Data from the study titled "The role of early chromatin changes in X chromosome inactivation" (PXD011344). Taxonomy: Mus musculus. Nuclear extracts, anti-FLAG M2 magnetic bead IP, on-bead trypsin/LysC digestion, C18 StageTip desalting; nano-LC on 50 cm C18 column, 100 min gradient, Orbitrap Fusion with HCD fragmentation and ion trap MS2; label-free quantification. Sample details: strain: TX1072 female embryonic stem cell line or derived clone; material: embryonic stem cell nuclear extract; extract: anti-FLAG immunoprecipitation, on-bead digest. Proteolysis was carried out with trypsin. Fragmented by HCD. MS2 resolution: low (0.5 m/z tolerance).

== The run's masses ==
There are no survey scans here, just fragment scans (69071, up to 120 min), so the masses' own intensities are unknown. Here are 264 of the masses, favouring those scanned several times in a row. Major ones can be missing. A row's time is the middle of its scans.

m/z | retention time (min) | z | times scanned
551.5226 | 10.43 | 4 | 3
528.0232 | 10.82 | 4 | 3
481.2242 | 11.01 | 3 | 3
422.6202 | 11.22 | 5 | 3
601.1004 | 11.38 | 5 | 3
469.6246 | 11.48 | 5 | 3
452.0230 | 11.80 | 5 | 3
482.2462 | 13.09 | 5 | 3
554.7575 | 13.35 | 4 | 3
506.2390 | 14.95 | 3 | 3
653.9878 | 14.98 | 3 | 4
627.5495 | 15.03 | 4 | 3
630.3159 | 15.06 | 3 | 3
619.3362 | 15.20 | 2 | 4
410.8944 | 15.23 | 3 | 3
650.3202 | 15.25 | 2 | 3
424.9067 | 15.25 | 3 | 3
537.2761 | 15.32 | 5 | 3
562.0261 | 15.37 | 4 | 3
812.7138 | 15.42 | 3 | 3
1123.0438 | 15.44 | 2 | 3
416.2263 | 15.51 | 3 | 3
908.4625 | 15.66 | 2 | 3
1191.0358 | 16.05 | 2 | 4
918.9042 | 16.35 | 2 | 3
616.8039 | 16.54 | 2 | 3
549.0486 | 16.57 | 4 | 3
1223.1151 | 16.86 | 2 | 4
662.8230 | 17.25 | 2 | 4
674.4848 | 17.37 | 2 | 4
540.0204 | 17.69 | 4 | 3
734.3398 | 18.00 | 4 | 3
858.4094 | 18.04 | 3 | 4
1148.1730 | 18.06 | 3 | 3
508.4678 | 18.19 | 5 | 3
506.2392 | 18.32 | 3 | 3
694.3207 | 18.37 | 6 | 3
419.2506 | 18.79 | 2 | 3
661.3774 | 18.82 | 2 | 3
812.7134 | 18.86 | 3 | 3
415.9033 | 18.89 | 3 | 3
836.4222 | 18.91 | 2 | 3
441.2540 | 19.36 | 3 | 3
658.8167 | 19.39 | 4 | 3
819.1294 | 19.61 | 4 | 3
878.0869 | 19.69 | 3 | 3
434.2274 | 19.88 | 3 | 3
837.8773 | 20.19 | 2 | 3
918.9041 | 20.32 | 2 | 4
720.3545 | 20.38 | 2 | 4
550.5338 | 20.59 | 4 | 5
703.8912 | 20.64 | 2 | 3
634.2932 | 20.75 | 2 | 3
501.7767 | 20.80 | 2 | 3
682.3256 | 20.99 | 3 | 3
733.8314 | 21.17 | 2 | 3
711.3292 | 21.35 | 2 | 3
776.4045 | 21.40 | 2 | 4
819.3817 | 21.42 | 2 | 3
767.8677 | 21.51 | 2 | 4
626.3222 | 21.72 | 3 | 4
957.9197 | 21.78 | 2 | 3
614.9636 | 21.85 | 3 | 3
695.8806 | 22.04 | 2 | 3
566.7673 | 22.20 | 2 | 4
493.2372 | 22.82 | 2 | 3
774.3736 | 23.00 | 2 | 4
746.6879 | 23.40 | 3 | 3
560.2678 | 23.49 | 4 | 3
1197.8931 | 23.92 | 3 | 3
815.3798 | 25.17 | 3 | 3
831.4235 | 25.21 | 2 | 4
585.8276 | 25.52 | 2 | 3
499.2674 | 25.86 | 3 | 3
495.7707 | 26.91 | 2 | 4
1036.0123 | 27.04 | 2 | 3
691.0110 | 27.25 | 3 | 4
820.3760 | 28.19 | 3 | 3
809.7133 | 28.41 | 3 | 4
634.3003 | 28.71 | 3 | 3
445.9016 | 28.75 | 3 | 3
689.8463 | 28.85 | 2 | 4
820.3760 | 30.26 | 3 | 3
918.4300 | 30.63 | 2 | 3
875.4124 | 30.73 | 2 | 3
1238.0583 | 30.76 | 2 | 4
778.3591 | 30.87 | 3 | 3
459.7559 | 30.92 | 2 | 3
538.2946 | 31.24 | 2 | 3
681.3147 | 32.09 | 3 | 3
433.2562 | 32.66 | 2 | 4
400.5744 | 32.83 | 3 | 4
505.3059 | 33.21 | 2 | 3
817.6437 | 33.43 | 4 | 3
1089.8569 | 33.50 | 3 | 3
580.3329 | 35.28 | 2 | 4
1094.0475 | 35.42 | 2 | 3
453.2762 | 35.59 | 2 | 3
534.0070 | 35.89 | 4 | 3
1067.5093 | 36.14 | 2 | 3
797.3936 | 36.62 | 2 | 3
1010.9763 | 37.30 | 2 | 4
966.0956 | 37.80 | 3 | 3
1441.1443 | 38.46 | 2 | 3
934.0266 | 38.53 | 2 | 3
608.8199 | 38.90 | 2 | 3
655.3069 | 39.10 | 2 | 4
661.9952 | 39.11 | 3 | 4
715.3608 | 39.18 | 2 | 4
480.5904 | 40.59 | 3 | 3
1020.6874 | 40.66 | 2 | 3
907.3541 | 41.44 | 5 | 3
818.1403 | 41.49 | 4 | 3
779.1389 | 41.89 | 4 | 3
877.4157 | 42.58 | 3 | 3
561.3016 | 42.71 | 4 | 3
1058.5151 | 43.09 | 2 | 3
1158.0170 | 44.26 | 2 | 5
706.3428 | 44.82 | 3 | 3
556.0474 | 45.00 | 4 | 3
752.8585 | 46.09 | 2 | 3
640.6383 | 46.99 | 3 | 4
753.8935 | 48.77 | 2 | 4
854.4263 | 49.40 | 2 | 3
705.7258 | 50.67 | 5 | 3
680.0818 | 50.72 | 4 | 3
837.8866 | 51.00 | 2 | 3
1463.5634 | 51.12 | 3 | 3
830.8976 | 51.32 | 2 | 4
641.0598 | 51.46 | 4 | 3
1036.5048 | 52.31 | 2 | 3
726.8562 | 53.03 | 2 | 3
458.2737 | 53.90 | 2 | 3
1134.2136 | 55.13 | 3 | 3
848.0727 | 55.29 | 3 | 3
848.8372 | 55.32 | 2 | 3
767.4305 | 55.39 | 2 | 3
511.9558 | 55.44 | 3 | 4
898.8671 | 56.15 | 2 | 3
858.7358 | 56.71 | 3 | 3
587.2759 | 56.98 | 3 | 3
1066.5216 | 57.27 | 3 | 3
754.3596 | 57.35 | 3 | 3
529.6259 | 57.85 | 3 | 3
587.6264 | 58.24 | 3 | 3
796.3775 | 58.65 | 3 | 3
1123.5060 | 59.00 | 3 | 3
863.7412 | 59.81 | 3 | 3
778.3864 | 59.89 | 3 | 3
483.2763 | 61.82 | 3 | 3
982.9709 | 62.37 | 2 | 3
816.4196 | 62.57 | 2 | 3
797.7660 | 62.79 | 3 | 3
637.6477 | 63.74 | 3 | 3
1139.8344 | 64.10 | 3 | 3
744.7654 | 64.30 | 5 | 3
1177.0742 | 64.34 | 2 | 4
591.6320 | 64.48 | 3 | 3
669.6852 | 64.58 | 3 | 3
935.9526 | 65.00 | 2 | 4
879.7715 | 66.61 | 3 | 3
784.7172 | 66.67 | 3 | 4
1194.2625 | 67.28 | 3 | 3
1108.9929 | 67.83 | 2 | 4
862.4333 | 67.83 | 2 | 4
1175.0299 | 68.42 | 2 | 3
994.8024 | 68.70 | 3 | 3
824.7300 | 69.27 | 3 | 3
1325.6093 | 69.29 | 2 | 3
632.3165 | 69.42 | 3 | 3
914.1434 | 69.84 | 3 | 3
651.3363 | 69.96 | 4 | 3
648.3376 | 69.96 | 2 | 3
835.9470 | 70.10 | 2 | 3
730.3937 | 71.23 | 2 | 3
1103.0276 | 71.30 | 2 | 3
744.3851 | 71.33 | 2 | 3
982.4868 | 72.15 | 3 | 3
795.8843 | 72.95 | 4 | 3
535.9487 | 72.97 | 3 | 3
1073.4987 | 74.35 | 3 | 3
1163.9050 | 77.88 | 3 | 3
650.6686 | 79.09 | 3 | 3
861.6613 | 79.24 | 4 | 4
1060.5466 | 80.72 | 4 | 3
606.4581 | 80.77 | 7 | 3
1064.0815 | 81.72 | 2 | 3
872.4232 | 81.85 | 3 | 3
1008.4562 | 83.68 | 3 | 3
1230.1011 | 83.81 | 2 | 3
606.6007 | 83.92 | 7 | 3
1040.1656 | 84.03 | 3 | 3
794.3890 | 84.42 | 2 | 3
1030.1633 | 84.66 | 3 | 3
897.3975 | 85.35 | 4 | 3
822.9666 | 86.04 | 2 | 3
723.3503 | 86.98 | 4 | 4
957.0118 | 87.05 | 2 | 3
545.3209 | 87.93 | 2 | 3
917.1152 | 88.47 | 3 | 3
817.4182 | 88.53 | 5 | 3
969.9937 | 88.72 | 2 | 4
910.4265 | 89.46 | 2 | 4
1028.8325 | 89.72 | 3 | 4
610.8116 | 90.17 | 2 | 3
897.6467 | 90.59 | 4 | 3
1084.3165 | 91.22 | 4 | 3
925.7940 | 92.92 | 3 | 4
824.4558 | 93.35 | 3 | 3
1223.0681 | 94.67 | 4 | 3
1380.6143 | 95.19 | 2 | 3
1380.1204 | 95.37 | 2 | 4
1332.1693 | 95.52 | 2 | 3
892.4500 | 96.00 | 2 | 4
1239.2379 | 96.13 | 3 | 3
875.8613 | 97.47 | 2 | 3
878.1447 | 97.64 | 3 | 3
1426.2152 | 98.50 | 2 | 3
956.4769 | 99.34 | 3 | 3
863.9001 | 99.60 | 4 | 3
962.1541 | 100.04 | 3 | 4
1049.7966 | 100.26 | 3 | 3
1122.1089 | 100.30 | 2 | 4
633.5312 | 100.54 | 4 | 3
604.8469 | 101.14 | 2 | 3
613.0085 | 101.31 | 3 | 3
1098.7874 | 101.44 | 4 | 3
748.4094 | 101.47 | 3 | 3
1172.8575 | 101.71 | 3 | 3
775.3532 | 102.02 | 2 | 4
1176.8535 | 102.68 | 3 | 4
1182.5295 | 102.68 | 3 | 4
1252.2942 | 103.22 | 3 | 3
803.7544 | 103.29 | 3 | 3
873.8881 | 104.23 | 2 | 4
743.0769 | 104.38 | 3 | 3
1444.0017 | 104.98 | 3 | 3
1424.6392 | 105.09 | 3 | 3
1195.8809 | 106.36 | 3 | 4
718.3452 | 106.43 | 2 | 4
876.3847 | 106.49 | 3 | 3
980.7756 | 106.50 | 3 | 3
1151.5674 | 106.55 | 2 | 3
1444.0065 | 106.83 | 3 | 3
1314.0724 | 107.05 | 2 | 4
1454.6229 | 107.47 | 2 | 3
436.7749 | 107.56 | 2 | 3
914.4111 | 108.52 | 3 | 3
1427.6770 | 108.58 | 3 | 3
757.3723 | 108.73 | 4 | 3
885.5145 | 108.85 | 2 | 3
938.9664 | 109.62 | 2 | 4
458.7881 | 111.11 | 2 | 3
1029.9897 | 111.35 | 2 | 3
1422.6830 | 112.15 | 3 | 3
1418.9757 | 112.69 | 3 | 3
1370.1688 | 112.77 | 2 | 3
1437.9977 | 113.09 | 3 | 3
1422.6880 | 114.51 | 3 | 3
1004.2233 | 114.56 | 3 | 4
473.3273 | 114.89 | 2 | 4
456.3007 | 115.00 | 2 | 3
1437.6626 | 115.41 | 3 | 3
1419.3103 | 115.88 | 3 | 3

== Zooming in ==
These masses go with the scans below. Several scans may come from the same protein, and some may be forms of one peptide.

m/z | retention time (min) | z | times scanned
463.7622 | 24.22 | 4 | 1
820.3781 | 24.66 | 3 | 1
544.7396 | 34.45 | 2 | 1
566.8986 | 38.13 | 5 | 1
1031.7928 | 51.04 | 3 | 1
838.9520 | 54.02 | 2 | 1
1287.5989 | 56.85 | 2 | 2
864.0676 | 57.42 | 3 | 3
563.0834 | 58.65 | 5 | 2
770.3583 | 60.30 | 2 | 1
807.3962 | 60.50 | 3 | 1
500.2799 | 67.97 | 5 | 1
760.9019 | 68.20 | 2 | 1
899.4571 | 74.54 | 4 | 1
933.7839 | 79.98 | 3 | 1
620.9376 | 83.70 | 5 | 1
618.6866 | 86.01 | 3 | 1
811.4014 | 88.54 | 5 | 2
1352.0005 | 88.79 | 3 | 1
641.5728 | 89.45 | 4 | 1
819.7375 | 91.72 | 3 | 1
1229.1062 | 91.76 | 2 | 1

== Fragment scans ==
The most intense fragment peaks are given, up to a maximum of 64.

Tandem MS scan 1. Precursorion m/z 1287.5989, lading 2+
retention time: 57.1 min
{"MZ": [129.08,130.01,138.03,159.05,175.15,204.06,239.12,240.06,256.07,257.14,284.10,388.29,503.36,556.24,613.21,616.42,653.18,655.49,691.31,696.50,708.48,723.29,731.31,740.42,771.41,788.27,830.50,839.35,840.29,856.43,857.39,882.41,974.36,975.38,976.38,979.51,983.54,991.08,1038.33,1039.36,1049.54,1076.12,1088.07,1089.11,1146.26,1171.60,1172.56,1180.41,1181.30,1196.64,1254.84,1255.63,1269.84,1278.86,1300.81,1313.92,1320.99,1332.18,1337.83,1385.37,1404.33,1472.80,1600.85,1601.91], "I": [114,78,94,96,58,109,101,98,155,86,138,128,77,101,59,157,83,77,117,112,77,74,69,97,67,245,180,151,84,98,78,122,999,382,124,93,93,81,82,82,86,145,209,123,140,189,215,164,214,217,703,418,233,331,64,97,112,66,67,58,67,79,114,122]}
Peak annotations:
b8+ 974.36
b8+ M+1 975.38
parent-H2O++ 1278.86
y10+ 1171.60
y7+ 830.50
y5+ 616.42
a2+ 256.07
b7+ 839.35
y20++ 1146.26
b2+ 284.10
y3+ 388.29
y14+ M+1 1601.91
y1-H2O+ 129.08
y14+ 1600.85
b6+ 740.42
b7+ M+1 840.29
y13+ 1472.80
y4+ 503.36
b6-NH3+ 723.29
y6+ 731.31
Proposed peptide: WPPEDDVC[+31.9898]KTEAPEDVDLDLKK (0.90)
From: LIM domain and actin-binding protein 1 (Lima1, Q9ERG0)

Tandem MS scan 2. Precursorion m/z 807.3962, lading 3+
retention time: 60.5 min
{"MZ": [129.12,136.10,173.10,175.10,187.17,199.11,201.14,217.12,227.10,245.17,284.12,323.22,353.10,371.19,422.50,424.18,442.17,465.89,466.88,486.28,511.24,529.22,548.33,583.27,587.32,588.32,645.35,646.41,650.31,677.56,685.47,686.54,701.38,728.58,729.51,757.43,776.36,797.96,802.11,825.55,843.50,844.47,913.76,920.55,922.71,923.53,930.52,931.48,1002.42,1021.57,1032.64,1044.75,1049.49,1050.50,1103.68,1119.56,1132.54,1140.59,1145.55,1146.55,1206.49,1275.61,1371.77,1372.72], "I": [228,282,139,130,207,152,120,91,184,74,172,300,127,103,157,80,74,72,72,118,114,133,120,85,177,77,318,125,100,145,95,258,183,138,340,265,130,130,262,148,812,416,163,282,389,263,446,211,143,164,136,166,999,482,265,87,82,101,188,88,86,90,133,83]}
Peak annotations:
b9+ 1049.49
y7+ 843.50
b9+ M+1 1050.50
y8+ 930.52
y7+ M+1 844.47
y6-NH3+ or a7+ 729.51
y5+ 645.35
y5++ 323.22
b8+ 920.55
immonium Y 136.10
b7+ 757.43
y13++ 686.54
a1+ 129.12
y8+ M+1 931.48
y11+ 1145.55
b2-NH3+ 227.10
b13-H2O++ 701.38
b5+ 587.32
y7++ 422.50
y7-H2O+ 825.55
y13-H2O++ 677.56
y13+ 1371.77
y1+ 175.10
y5+ M+1 646.41
y4+ 548.33
b11+ 1275.61
y13+ M+1 1372.72
y21++ 1132.54
b5+ M+1 588.32
y8++ 465.89
Proposed peptide: RSDLDLGYEPEGSASPTPPYLR (0.99)
From: Axin-1 (Axin1, O35625)

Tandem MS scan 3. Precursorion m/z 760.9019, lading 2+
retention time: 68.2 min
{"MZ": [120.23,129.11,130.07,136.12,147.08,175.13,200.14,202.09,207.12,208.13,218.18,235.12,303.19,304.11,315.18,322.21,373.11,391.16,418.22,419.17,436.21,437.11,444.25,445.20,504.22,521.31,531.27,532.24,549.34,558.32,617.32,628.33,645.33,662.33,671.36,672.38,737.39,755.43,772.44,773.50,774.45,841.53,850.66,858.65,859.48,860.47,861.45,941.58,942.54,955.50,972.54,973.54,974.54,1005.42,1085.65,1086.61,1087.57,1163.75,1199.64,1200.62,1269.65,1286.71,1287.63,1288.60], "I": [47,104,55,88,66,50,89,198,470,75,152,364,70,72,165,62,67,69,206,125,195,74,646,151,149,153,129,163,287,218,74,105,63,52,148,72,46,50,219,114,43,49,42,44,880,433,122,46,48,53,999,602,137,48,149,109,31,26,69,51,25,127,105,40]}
Peak annotations:
y9+ 972.54
y8+ 859.48
y4+ 444.25
y9+ M+1 973.54
a2+ 207.12
y8+ M+1 860.47
b2+ 235.12
b5+ 549.34
y7+ 772.44
y5+ 558.32
b4-H2O+ 418.22
b4+ 436.21
b5-NH3+ 532.24
a5+ 521.31
y2+ 218.18
y4+ M+1 445.20
y10+ 1085.65
y6+ 671.36
b5-H2O+ 531.27
y12+ 1286.71
y7+ M+1 773.50
y10+ M+1 1086.61
y12+ M+1 1287.63
y1-H2O+ 129.11
y2-H2O+ 200.14
b4+ M+1 437.11
b3-H2O+ 304.11
y6+ M+1 672.38
y11+ 1199.64
y1+ 147.08
b6-NH3+ 645.33
b3+ 322.21
y9-NH3+ 955.50
b6+ 662.33
y11+ M+1 1200.62
y7-NH3+ 755.43
y8-H2O+ 841.53
immonium F 120.23
y12-NH3+ 1269.65
Proposed peptide: SFSNIISTLNPEAK (0.99)
From: Glutaminyl-peptide cyclotransferase (Qpct, Q9CYK2)

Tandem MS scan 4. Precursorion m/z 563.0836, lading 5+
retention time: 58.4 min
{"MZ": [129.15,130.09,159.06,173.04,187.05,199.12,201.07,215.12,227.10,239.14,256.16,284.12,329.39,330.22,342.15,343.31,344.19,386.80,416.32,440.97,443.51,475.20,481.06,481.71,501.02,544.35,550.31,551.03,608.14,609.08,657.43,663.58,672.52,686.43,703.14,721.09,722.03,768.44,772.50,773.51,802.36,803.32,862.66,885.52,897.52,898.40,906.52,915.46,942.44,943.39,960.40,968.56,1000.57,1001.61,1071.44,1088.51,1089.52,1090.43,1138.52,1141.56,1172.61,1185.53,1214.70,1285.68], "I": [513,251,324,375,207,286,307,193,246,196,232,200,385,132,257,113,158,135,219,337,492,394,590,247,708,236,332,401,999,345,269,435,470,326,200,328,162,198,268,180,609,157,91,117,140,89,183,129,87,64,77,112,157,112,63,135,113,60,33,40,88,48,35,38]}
Peak annotations:
y10++ 608.14
y8++ 501.02
y12+++ 481.06
y7++ 443.51
y11++ 672.52
y5++ 329.39
y9++ 550.31
y12++ 721.09
b12++ 686.43
immonium W 159.06
y5+ 657.43
y6+ 772.50
y4+ 544.35
a2+ 256.16
y3+ 416.32
b2+ 284.12
y20+++ 768.44
b16++ 906.52
y8+ 1000.57
b16-H2O++ 897.52
y6++ 386.80
y7+ 885.52
y8+ M+1 1001.61
y15-H2O++ 862.66
b8+ 942.44
b8+ M+1 943.39
y10+ 1214.70
Proposed peptide: WPPEDDVCKTEAPEDVDLDLKKLR (0.99)
From: LIM domain and actin-binding protein 1 (Lima1, Q9ERG0)

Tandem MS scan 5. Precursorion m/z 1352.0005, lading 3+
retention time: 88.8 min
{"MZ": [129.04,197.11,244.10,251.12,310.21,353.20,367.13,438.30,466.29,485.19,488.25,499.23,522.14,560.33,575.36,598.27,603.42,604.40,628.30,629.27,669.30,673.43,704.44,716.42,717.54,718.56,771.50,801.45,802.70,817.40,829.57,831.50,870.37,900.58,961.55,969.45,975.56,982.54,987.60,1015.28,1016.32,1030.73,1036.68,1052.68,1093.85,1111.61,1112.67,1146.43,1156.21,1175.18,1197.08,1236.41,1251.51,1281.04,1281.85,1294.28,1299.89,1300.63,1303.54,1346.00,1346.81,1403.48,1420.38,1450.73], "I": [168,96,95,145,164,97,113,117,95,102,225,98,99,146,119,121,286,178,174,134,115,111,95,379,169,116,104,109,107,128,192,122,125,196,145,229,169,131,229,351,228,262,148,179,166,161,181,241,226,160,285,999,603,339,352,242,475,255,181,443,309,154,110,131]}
Peak annotations:
y34+++ 1299.89
parent-H2O+++ 1346.00
y6+ or b7+ 716.42
b6+ or y5+ 603.42
b10+ 987.60
y20++ 1156.21
y4+ or y9++ 488.25
b9+ 900.58
b8+ 829.57
y10+ 1112.67
y9+ 975.56
a2+ or y1-H2O+ 129.04
y13-H2O+ 1450.73
y7+ 817.40
a6+ 575.36
a5+ 438.30
b4+ 353.20
b5+ 466.29
Proposed peptide: GVPVLHLIASPFPEVWHTMDDNEENLHASTIDNLNK with an M+1 precursor (0.85)
From: Glutaminyl-peptide cyclotransferase (Qpct, Q9CYK2)

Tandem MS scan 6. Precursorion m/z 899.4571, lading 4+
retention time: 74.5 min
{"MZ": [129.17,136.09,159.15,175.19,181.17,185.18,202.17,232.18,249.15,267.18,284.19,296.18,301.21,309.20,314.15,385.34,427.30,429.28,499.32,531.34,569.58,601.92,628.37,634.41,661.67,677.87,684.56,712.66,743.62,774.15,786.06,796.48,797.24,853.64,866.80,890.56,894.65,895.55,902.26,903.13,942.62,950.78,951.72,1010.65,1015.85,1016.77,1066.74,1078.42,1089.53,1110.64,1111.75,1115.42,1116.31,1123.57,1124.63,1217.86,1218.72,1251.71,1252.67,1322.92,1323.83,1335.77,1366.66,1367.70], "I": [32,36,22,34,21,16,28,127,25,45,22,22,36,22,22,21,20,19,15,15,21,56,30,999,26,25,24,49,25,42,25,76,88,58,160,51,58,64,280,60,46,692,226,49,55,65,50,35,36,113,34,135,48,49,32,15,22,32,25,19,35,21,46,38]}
Peak annotations:
y17+++ 634.41
y17++ 950.78
y16++ 902.26
y9+ or y20++ 1115.42
y14++ 796.48
y19++ 1066.74
b10+ 1123.57
b9+ 1010.65
b3+ 301.21
y1+ 175.19
b10+ M+1 1124.63
b11+ 1251.71
b2+ 202.17
b11+ M+1 1252.67
y2-NH3+ 314.15
b3-NH3+ 284.19
b4+ 429.28
y4+ 531.34
Proposed peptide: NSVQPSHLFIQDPTMPPNPAPNPLTQLEEARR (0.99)
From: Axin-1 (Axin1, O35625)

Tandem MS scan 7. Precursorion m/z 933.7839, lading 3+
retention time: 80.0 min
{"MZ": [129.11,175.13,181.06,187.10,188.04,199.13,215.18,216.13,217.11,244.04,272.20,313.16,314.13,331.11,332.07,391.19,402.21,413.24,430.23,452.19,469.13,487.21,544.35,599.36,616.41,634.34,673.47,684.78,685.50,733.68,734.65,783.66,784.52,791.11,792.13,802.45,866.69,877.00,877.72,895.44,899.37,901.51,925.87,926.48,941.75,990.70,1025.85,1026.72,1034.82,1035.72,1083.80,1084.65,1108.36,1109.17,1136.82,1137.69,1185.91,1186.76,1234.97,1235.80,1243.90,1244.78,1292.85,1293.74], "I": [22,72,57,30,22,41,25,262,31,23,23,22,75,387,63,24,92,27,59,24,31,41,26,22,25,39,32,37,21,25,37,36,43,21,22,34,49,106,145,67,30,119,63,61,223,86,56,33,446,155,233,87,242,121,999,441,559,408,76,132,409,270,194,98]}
Peak annotations:
y19-H3PO4++ 1136.82
y19++ 1185.91
y17-H3PO4++ 1034.82
y21-H3PO4++ 1243.90
b3+ 331.11
b2+ 216.13
y18-H3PO4++ 1108.36
y17++ 1083.80
y16-H3PO4++ or b16-NH3++ 941.75
y21++ 1292.85
y7+ 901.51
y15-H3PO4++ 877.00
a4+ or y6++ 402.21
y16++ or b17-H2O++ 990.70
b3-NH3+ 314.13
y1+ 175.13
b4+ 430.23
b15++ 866.69
b5+ 487.21
b2-NH3+ 199.13
b6+ 634.34
y12-H3PO4++ 734.65
y12++ 783.66
y5+ 673.47
b5-H2O+ 469.13
b4-NH3+ 413.24
y4+ 544.35
b3-H2O+ 313.16
Proposed peptide: SQDVGFWEGEVVRELS[+79.9663]VEEQIKR (0.90)
From: LIM domain and actin-binding protein 1 (Lima1, Q9ERG0)

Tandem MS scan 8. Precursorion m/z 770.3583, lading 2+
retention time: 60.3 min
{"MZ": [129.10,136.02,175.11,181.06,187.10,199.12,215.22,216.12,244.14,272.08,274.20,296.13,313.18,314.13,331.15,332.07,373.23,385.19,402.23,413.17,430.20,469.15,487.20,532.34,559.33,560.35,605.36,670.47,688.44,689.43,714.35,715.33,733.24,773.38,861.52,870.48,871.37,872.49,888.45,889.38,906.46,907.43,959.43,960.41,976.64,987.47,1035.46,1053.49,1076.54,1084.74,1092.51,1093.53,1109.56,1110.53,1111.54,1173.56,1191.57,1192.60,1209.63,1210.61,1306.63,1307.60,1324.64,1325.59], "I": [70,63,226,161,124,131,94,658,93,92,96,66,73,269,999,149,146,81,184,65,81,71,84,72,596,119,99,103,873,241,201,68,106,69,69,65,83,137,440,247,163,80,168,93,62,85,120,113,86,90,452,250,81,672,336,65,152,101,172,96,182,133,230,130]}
Compared with scan 7, this peptide measures about 1259.63 Da lighter. The peaks in common include that scan's b2+, b3+, b4+, b5+ and y1+.
Peak annotations:
b3+ 331.15
y6+ 688.44
y9+ 1110.53
b2+ 216.12
y5+ 559.33
y9-H2O+ 1092.51
y7-H2O+ 888.45
y9+ M+1 1111.54
b3-NH3+ 314.13
y6+ M+1 689.43
y11+ 1324.64
y1+ 175.11
a4+ 402.23
y11-H2O+ 1306.63
y10+ 1209.63
y7+ 906.46
y10-H2O+ 1191.57
y3+ 373.23
b2-NH3+ 199.12
y11+ M+1 1325.59
y8-H2O+ 1035.46
y5+ M+1 560.35
y8+ 1053.49
y10++ 605.36
y10+ M+1 1210.61
y2+ 274.20
b5+ 487.20
b4+ 430.20
y7+ M+1 907.43
b3-H2O+ 313.18
b5-H2O+ 469.15
b4-NH3+ 413.17
Proposed peptide: SQDVGFW[+31.9898]EGEVVR (0.90)
From: LIM domain and actin-binding protein 1 (Lima1, Q9ERG0)

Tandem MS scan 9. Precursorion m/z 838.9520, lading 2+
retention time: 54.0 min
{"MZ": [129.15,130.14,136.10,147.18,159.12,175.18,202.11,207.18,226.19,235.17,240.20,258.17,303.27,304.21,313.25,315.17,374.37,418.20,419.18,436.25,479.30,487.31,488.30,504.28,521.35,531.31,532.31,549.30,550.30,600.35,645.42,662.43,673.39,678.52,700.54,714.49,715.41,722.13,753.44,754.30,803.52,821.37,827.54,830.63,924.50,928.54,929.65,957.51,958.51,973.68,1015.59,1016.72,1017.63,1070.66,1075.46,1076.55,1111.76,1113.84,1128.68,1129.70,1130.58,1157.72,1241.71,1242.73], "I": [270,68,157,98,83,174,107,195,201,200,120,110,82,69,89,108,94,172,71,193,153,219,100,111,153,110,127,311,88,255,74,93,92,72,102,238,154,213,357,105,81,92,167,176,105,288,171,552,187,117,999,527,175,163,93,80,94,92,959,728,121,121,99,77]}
Compared with scan 3, this peptide measures about 156.10 Da heavier. Shared peaks include scan 3's b2+, b4+, b5+ and b6+. Moved by the same mass: that scan's y1+ to 303.27 (y2+ here), y2+ to 374.37 (y3+ here), y4+ to 600.35 (y5+ here), y5+ to 714.49 (y6+ here), y6+ to 827.54 (y7+ here).
Peak annotations:
y9+ 1015.59
y10+ 1128.68
y10+ M+1 1129.70
y9+ M+1 1016.72
b5+ 549.30
y8+ 928.54
y5+ 600.35
y6+ 714.49
y13++ 722.13
b2+ 235.17
a2+ 207.18
b4+ 436.25
y1+ 175.18
b4-H2O+ 418.20
y8+ M+1 929.65
y7+ 827.54
a5+ 521.35
b5-NH3+ 532.31
b11-NH3+ 1157.72
b5-H2O+ 531.31
y11+ 1241.71
y3+ 374.37
b6+ 662.43
b5+ M+1 550.30
y2+ 303.27
y11+ M+1 1242.73
b6-NH3+ 645.42
y12++ 678.52
Proposed peptide: SFSNIISTLNPEAKR (0.99)
From: Glutaminyl-peptide cyclotransferase (Qpct, Q9CYK2)

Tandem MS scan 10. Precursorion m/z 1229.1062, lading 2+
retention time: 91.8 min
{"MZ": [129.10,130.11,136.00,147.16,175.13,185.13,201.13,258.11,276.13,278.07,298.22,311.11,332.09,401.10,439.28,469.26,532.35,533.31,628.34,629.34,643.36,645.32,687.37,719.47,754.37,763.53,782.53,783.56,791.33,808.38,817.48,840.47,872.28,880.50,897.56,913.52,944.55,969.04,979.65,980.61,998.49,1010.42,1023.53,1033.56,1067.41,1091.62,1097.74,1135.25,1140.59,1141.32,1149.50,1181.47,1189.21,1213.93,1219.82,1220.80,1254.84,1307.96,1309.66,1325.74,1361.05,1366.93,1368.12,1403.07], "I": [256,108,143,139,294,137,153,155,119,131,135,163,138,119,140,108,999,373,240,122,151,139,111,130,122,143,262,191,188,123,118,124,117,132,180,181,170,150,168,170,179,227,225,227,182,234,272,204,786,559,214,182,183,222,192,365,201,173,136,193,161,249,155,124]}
Peak annotations:
y4+ 532.35
y9+ 1140.59
y4+ M+1 533.31
y1+ 175.13
y6+ 782.53
y11+ 1366.93
b9+ 1091.62
y7+ 897.56
b2+ 311.11
y11+ M+1 1368.12
b3+ 439.28
y5+ 645.32
y7-NH3+ 880.50
Proposed peptide: YFQNFGYGNIIQDDHIPFLR (0.90)
From: Glutaminyl-peptide cyclotransferase (Qpct, Q9CYK2)

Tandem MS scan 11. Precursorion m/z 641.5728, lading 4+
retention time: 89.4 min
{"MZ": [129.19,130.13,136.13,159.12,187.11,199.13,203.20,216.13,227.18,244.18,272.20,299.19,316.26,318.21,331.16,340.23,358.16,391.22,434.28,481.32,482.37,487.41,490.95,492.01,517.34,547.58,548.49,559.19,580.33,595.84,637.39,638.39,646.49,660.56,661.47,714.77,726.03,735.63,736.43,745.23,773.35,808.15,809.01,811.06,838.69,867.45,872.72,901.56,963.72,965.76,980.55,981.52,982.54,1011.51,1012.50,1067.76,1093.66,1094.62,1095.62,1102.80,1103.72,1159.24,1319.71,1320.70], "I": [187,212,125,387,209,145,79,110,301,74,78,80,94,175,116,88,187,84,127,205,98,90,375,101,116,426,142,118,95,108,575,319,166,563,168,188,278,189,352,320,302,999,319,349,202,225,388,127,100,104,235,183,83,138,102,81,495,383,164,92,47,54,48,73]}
Compared with scan 7, this peptide measures about 236.07 Da lighter. Recurring here: scan 7's b2+, b3+ and b5+. Moved by the same mass, divided by the ion's charge: scan 7's y17++ to 965.76 (y16++ here), y19++ to 1067.76 (y18++ here).
Peak annotations:
y14++ 808.15
parent-H2O++++ 637.39
y15++ 872.72
immonium W 159.12
b13-H2O++ 736.43
y1-NH3+ 130.13
y12++ 714.77
y1-H2O+ 129.19
y5+ 646.49
b2-NH3+ 199.13
b3+ 331.16
y4+ 517.34
b2+ 216.13
y16++ 965.76
b5+ 487.41
y18++ 1067.76
b5++ 244.18
Proposed peptide: SQDVGFWEGEVVRELSVEEQIK (0.99)
From: LIM domain and actin-binding protein 1 (Lima1, Q9ERG0)

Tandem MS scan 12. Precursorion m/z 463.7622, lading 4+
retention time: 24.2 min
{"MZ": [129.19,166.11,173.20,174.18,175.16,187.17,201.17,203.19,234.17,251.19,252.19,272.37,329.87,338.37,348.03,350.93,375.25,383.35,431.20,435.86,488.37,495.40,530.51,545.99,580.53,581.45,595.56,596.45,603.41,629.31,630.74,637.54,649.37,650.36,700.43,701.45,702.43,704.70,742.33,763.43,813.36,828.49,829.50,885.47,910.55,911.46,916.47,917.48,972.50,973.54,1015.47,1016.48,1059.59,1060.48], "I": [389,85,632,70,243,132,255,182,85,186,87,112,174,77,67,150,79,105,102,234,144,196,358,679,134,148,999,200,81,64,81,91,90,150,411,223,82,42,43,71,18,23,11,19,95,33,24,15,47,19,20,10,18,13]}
Peak annotations:
y6+ 700.43
y10++ 530.51
y1+ 175.16
b2+ 251.19
y6++ 350.93
y4+ 488.37
y12++ 637.54
y5+ 603.41
y3+ 375.25
b3+ 338.37
y9+ 972.50
y7+ 828.49
y9+ M+1 973.54
y10+ 1059.59
y10+ M+1 1060.48
y7+ M+1 829.50
Proposed peptide: LHSLKDVSGSKPDLSLR (0.99)
From: Glutaminyl-peptide cyclotransferase (Qpct, Q9CYK2)

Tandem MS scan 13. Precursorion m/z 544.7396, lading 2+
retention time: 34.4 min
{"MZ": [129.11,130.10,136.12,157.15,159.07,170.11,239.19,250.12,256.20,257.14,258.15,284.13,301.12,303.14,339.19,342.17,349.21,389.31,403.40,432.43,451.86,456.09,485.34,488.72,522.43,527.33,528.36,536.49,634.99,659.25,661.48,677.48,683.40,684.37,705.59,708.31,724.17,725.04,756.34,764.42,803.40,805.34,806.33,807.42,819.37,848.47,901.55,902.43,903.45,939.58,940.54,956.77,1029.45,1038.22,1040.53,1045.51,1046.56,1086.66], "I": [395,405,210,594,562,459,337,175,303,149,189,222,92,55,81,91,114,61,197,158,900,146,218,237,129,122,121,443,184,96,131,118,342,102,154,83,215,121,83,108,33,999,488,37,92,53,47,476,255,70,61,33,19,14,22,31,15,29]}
Peak annotations:
y7+ 805.34
y8++ 451.86
y7+ M+1 806.33
y8+ 902.43
y1-NH3+ 130.10
y1-H2O+ 129.11
a2+ 256.20
y8+ M+1 903.45
b2+ 284.13
y7++ 403.40
y2+ 250.12
y3+ 349.21
y6+ 708.31
Proposed peptide: WPPEDDVCK (0.99)
From: LIM domain and actin-binding protein 1 (Lima1, Q9ERG0)

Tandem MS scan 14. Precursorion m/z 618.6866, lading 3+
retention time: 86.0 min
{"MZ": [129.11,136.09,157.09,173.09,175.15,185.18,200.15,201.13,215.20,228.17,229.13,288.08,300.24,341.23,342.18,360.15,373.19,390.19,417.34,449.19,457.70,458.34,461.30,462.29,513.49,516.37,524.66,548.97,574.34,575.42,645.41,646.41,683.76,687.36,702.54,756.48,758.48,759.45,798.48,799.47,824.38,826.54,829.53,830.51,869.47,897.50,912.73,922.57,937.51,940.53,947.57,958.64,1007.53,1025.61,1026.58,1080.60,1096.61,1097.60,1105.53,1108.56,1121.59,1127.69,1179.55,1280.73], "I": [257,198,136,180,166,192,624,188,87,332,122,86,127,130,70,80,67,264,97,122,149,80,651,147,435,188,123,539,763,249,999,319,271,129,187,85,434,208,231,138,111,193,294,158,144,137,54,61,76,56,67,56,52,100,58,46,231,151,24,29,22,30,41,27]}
Peak annotations:
y6+ 645.41
y5+ 574.34
y4+ 461.30
a2+ 200.15
b10++ 548.97
b9++ 513.49
y7+ 758.48
b2+ 228.17
y6+ M+1 646.41
y8+ 829.53
y3+ 390.19
y5+ M+1 575.42
a7+ 798.48
b10+ 1096.61
y7+ M+1 759.45
b7+ 826.54
y1+ 175.15
y8+ M+1 830.51
b10+ M+1 1097.60
y4+ M+1 462.29
b8+ 897.50
y1-H2O+ 157.09
b3+ 341.23
b8++ 449.19
b9+ 1025.61
y3-NH3+ 373.19
b9+ M+1 1026.58
y9-NH3+ 940.53
b9-H2O+ 1007.53
b12+ 1280.73
Proposed peptide: NILKEVEAQALALATNR (0.99)
From: Nucleolar protein 9 (Nop9, Q8BMC4)

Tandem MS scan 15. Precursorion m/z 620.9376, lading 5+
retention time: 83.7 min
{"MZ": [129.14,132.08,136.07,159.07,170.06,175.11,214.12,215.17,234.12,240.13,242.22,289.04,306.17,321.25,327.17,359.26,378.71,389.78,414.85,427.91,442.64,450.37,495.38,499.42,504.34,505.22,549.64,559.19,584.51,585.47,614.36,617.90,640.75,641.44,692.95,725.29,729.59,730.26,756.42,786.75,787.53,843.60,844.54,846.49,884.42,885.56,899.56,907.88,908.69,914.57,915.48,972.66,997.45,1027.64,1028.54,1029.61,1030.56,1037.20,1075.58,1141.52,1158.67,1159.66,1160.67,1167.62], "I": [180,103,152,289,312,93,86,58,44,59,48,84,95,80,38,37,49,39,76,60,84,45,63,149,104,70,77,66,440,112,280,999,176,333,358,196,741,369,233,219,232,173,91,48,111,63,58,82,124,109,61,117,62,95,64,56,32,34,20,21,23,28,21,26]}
Peak annotations:
y10++ 584.51
y5+ 641.44
immonium W 159.07
y6+ 756.42
y13++ 786.75
y14++ 843.60
immonium Y 136.07
y8++ 499.42
y7+ 884.42
y4+ 504.34
y17-H2O++ 1027.64
a2+ 306.17
y1+ 175.11
y15++ 907.88
y5++ 321.25
y7+ M+1 885.56
y8+ 997.45
y6++ 378.71
b13++ 846.49
b5++ 359.26
y10+ 1167.62
b9+ 1158.67
Proposed peptide: WFNRLQAIEKELYELGLLKDHSLER (0.99)
From: Glutaminyl-peptide cyclotransferase (Qpct, Q9CYK2)

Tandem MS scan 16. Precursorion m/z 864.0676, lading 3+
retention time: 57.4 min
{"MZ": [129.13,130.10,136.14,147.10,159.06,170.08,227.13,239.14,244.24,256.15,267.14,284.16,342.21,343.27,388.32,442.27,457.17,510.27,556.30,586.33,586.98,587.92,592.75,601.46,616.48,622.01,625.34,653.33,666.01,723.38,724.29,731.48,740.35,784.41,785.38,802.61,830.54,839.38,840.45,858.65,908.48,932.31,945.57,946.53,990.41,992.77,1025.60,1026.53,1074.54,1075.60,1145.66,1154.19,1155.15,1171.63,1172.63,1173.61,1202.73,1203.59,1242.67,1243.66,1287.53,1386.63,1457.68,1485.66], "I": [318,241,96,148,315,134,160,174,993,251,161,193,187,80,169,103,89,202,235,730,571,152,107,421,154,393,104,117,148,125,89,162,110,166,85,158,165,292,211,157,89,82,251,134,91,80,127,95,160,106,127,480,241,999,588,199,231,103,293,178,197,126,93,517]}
Compared with scan 1, the neutral mass is about 16.00 Da heavier. Shared peaks include that scan's b2+, b6+, b7+, y3+, y5+, y6+, y7+ and y10+. Moved by the same mass, divided by the ion's charge: scan 1's b8+ to 990.41, y20++ to 1154.19.
Peak annotations:
y10+ 1171.63
y10++ 586.33
y10+ M+1 1172.63
y20++ 1154.19
y11++ 622.01
y1-H2O+ 129.13
immonium W 159.06
y11+ 1242.67
b7+ 839.38
a2+ 256.15
y8+ 945.57
y21++ 1202.73
b4+ 510.27
b2+ 284.16
y11+ M+1 1243.66
y3+ 388.32
y7+ 830.54
y6+ 731.48
y9+ 1074.54
y5+ 616.48
y1+ 147.10
b11-H2O++ 666.01
y8+ M+1 946.53
b6+ 740.35
y9+ M+1 1075.60
b5+ 625.34
b8+ 990.41
Proposed peptide: WPPEDDVC[+47.9847]KTEAPEDVDLDLKK (0.85)
From: LIM domain and actin-binding protein 1 (Lima1, Q9ERG0)

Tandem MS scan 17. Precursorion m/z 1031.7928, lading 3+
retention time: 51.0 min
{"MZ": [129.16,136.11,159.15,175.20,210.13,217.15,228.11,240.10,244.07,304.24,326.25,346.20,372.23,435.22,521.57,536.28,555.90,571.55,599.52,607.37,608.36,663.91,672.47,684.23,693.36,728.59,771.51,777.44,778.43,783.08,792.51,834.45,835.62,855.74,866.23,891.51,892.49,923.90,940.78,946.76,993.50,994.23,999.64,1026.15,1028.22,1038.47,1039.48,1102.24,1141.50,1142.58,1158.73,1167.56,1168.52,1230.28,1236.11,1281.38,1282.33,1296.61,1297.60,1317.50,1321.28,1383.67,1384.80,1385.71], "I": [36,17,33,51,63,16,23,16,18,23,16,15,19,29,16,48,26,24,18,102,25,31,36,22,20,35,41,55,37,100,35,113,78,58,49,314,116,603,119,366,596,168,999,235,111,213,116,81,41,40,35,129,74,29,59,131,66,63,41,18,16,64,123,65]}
Peak annotations:
y25+++ 923.90
y26-H3PO4+++ 946.76
y9+ 891.51
parent-H2O+++ 1026.15
y10+ 1038.47
b25-H3PO4++ 1281.38
y11+ 1167.56
y25++ 1384.80
y10+ M+1 1039.48
y9+ M+1 892.49
y8+ 834.45
b18++ 1028.22
y5+ 607.37
b14-H2O++ 783.08
b19++ 1102.24
y8+ M+1 835.62
y11+ M+1 1168.52
y13+ 1383.67
y12+ 1296.61
y22++ 1236.11
y7+ 777.44
y1+ 175.20
y4+ 536.28
y12+ M+1 1297.60
y3+ 435.22
y5+ M+1 608.36
b3-H3PO4+ 228.11
y2+ 304.24
Proposed peptide: ASS[+79.9663]PSLRKGWSESEQSEEFGGGIATMER (0.90)
From: LIM domain and actin-binding protein 1 (Lima1, Q9ERG0)

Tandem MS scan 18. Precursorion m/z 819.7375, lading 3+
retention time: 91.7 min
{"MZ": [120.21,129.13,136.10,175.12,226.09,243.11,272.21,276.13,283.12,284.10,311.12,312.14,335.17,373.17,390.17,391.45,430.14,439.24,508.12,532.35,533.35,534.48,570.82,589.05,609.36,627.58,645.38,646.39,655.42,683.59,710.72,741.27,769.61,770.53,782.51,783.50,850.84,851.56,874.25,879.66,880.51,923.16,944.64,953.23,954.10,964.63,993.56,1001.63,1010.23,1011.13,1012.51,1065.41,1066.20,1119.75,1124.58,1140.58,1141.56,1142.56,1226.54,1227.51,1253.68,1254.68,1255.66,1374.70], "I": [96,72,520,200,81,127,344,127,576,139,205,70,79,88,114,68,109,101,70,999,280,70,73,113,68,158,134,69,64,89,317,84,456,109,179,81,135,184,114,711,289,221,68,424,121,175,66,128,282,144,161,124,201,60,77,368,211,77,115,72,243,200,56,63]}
The same neutral mass as scan 10, at another charge and at about the same time. Recurring here: that scan's b2+, b3+, y1+, y4+, y5+, y6+ and y9+.
Peak annotations:
y4+ 532.35
y15++ 879.66
a2+ 283.12
immonium Y 136.10
y13++ 769.61
y16++ 953.23
y9+ 1140.58
y17++ 1010.23
y4+ M+1 533.35
y10+ 1253.68
y9+ M+1 1141.56
b2+ 311.12
y1+ 175.12
y10+ M+1 1254.68
y6+ 782.51
y8+ 1012.51
y10++ 627.58
y14++ 850.84
y5+ 645.38
b3+ 439.24
immonium F 120.21
y12++ 741.27
y6+ M+1 783.50
y9++ 570.82
y5+ M+1 646.39
Proposed peptide: YFQNFGYGNIIQDDHIPFLR (0.99)
From: Glutaminyl-peptide cyclotransferase (Qpct, Q9CYK2)

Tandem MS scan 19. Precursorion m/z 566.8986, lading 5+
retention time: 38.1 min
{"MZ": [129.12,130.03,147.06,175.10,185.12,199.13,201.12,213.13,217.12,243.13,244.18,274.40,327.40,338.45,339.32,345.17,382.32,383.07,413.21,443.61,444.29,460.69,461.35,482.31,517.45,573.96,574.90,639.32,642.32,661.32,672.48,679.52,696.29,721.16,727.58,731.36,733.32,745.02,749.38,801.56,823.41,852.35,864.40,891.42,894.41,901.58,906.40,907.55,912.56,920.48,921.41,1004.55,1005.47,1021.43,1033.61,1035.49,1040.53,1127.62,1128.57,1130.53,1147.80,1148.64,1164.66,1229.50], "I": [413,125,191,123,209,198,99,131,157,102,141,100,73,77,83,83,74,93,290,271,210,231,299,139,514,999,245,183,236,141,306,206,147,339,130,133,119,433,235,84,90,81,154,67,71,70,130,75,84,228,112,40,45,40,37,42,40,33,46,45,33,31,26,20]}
Peak annotations:
b13++ 721.16
b6+ 642.32
y8++ 460.69
y8+ 920.48
y4+ 482.31
y1+ 175.10
y8+ M+1 921.41
y7+ 823.41
y3+ 345.17
y9+ 1035.49
Proposed peptide: KEIAAELGEKNQELIQDPFGHHVAR with an M+1 precursor (0.50); alternatively KEIAAELGEKNQELIQ[+0.9840]DPFGHHVAR (0.35)
Deamidation and a 13C precursor both add about 1 Da.
From: Nucleolar protein 9 (Nop9, Q8BMC4)

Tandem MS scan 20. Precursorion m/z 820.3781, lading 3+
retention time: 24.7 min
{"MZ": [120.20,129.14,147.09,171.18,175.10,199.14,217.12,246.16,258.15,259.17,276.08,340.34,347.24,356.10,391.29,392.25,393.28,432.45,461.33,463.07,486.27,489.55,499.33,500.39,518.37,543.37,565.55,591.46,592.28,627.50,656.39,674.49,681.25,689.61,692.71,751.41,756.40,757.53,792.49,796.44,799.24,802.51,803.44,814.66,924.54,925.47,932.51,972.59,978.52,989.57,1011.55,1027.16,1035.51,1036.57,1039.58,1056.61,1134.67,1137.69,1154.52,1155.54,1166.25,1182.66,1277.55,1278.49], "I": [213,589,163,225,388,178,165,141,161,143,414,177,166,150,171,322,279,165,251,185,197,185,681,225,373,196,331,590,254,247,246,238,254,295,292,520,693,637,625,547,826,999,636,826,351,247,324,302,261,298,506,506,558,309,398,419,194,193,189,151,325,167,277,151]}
Peak annotations:
parent-H2O+++ 814.66
y1-H2O+ 129.14
y10+ 1035.51
y6+ 751.41
y10++ 518.37
y21++ 1166.25
b8+ 932.51
y10+ M+1 1036.57
b11+ 1277.55
y9+ 978.52
y8++ 461.33
y12++ 656.39
immonium F 120.20
y20++ 1137.69
y11+ 1182.66
y3+ 432.45
y1+ 147.09
b11+ M+1 1278.49
Proposed peptide: KGWSESEQSEEFGGGIATM[+15.9949]ERK (0.99)
From: LIM domain and actin-binding protein 1 (Lima1, Q9ERG0)

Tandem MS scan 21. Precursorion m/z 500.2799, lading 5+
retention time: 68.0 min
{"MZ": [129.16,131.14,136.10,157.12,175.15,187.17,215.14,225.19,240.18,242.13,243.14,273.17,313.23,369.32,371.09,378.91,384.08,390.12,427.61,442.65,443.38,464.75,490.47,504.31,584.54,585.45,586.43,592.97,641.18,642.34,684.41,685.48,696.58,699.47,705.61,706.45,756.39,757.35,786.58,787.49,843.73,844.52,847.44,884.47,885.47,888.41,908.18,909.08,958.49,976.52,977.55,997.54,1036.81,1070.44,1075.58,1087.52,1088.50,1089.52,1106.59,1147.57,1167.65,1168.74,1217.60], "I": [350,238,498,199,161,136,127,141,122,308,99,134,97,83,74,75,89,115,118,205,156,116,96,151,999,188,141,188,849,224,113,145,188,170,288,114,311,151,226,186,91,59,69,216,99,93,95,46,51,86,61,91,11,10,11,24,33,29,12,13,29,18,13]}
Against scan 15, the neutral mass is about 603.29 Da lighter. Shared peaks include scan 15's y6+, y6++, y7+, y8+, y10+, y10++, y14++ and y15++.
Peak annotations:
y10++ 584.54
y11++ 641.18
immonium Y 136.10
y6+ 756.39
b2+ 242.13
y12++ 705.61
y7+ 884.47
y1-H2O+ or b3++ 157.12
y12-H2O++ 696.58
y1+ 175.15
y6+ M+1 757.35
y4+ 504.31
b12-H2O++ or y17-H2O+++ 685.48
b2-NH3+ 225.19
y11+++ 427.61
y10+++ 390.12
y7+ M+1 885.47
b3+ 313.23
y15++ 908.18
y14++ 843.73
y8+ 997.54
y6++ 378.91
y10+ 1167.65
y10+ M+1 1168.74
b10+ 1217.60
Proposed peptide: LQAIEKELYELGLLKDHSLER (0.99)
From: Glutaminyl-peptide cyclotransferase (Qpct, Q9CYK2)

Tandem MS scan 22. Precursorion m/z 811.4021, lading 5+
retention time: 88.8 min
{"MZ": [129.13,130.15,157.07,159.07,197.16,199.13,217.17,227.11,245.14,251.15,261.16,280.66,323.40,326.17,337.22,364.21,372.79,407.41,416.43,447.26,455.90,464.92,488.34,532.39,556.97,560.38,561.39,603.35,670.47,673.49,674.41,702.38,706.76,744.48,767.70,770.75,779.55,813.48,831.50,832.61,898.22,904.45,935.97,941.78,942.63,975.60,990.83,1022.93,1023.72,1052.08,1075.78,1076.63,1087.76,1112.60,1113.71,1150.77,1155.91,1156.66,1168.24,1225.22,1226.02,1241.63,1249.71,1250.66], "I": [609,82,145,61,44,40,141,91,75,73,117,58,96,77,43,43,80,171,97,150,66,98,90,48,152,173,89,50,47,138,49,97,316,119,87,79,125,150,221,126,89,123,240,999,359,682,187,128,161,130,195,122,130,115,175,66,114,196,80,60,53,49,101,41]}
Peak annotations:
y24+++ 941.78
y9+ 975.60
a2+ or y1-H2O+ 129.13
y28+++ 1075.78
y25+++ or b18++ 990.83
y10++ 556.97
b2+ 157.07
y19++ 1087.76
y27+++ 1052.08
y26+++ 1022.93
y8+ 904.45
y2+ 261.16
y10+ 1112.60
y20++ 1155.91
y4+ 488.34
immonium W 159.07
y12++ 670.47
Proposed peptide: GVPVLHLIASPFPEVWHTMDDNEENLHASTIDNLNK (0.99)
From: Glutaminyl-peptide cyclotransferase (Qpct, Q9CYK2)

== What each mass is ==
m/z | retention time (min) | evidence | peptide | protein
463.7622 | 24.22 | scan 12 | LHSLKDVSGSKPDLSLR | Qpct
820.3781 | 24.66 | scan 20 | KGWSESEQSEEFGGGIATM[+15.9949]ERK | Lima1
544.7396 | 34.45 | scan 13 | WPPEDDVCK | Lima1
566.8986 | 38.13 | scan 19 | KEIAAELGEKNQELIQDPFGHHVAR with an M+1 precursor (uncertain) | Nop9
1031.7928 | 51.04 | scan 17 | ASS[+79.9663]PSLRKGWSESEQSEEFGGGIATMER | Lima1
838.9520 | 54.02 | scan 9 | SFSNIISTLNPEAKR | Qpct
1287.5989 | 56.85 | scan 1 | WPPEDDVC[+31.9898]KTEAPEDVDLDLKK | Lima1
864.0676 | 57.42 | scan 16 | WPPEDDVC[+47.9847]KTEAPEDVDLDLKK | Lima1
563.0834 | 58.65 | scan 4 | WPPEDDVCKTEAPEDVDLDLKKLR | Lima1
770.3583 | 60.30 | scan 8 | SQDVGFW[+31.9898]EGEVVR | Lima1
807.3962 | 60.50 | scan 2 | RSDLDLGYEPEGSASPTPPYLR | Axin1
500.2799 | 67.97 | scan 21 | LQAIEKELYELGLLKDHSLER | Qpct
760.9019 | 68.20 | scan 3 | SFSNIISTLNPEAK | Qpct
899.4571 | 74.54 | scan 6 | NSVQPSHLFIQDPTMPPNPAPNPLTQLEEARR | Axin1
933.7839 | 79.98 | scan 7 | SQDVGFWEGEVVRELS[+79.9663]VEEQIKR | Lima1
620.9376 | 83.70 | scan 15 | WFNRLQAIEKELYELGLLKDHSLER | Qpct
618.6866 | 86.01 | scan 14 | NILKEVEAQALALATNR | Nop9
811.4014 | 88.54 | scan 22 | GVPVLHLIASPFPEVWHTMDDNEENLHASTIDNLNK | Qpct
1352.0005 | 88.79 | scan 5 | GVPVLHLIASPFPEVWHTMDDNEENLHASTIDNLNK with an M+1 precursor | Qpct
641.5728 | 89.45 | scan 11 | SQDVGFWEGEVVRELSVEEQIK | Lima1
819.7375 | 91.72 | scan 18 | YFQNFGYGNIIQDDHIPFLR | Qpct
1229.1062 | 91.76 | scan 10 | YFQNFGYGNIIQDDHIPFLR | Qpct

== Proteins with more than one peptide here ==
- Scans 1, 4, 7, 8, 11, 13, 16, 17 and 20: 8 peptides of LIM domain and actin-binding protein 1 (Lima1, Q9ERG0). These scans cover residues 554-577, 605-633 and 720-742 of its 753 residues.
- Scans 2 and 6: 2 peptides of Axin-1 (Axin1, O35625). These scans cover residues 63-84 and 682-713 of its 863 residues.
- Scans 3, 5, 9, 10, 12, 15, 18, 21 and 22: 7 peptides of Glutaminyl-peptide cyclotransferase (Qpct, Q9CYK2). These scans cover residues 120-134, 179-195, 268-292, 294-313 and 315-350 of its 362 residues.
- Scans 14 and 19: 2 peptides of Nucleolar protein 9 (Nop9, Q8BMC4). These scans cover residues 88-104 and 578-602 of its 636 residues.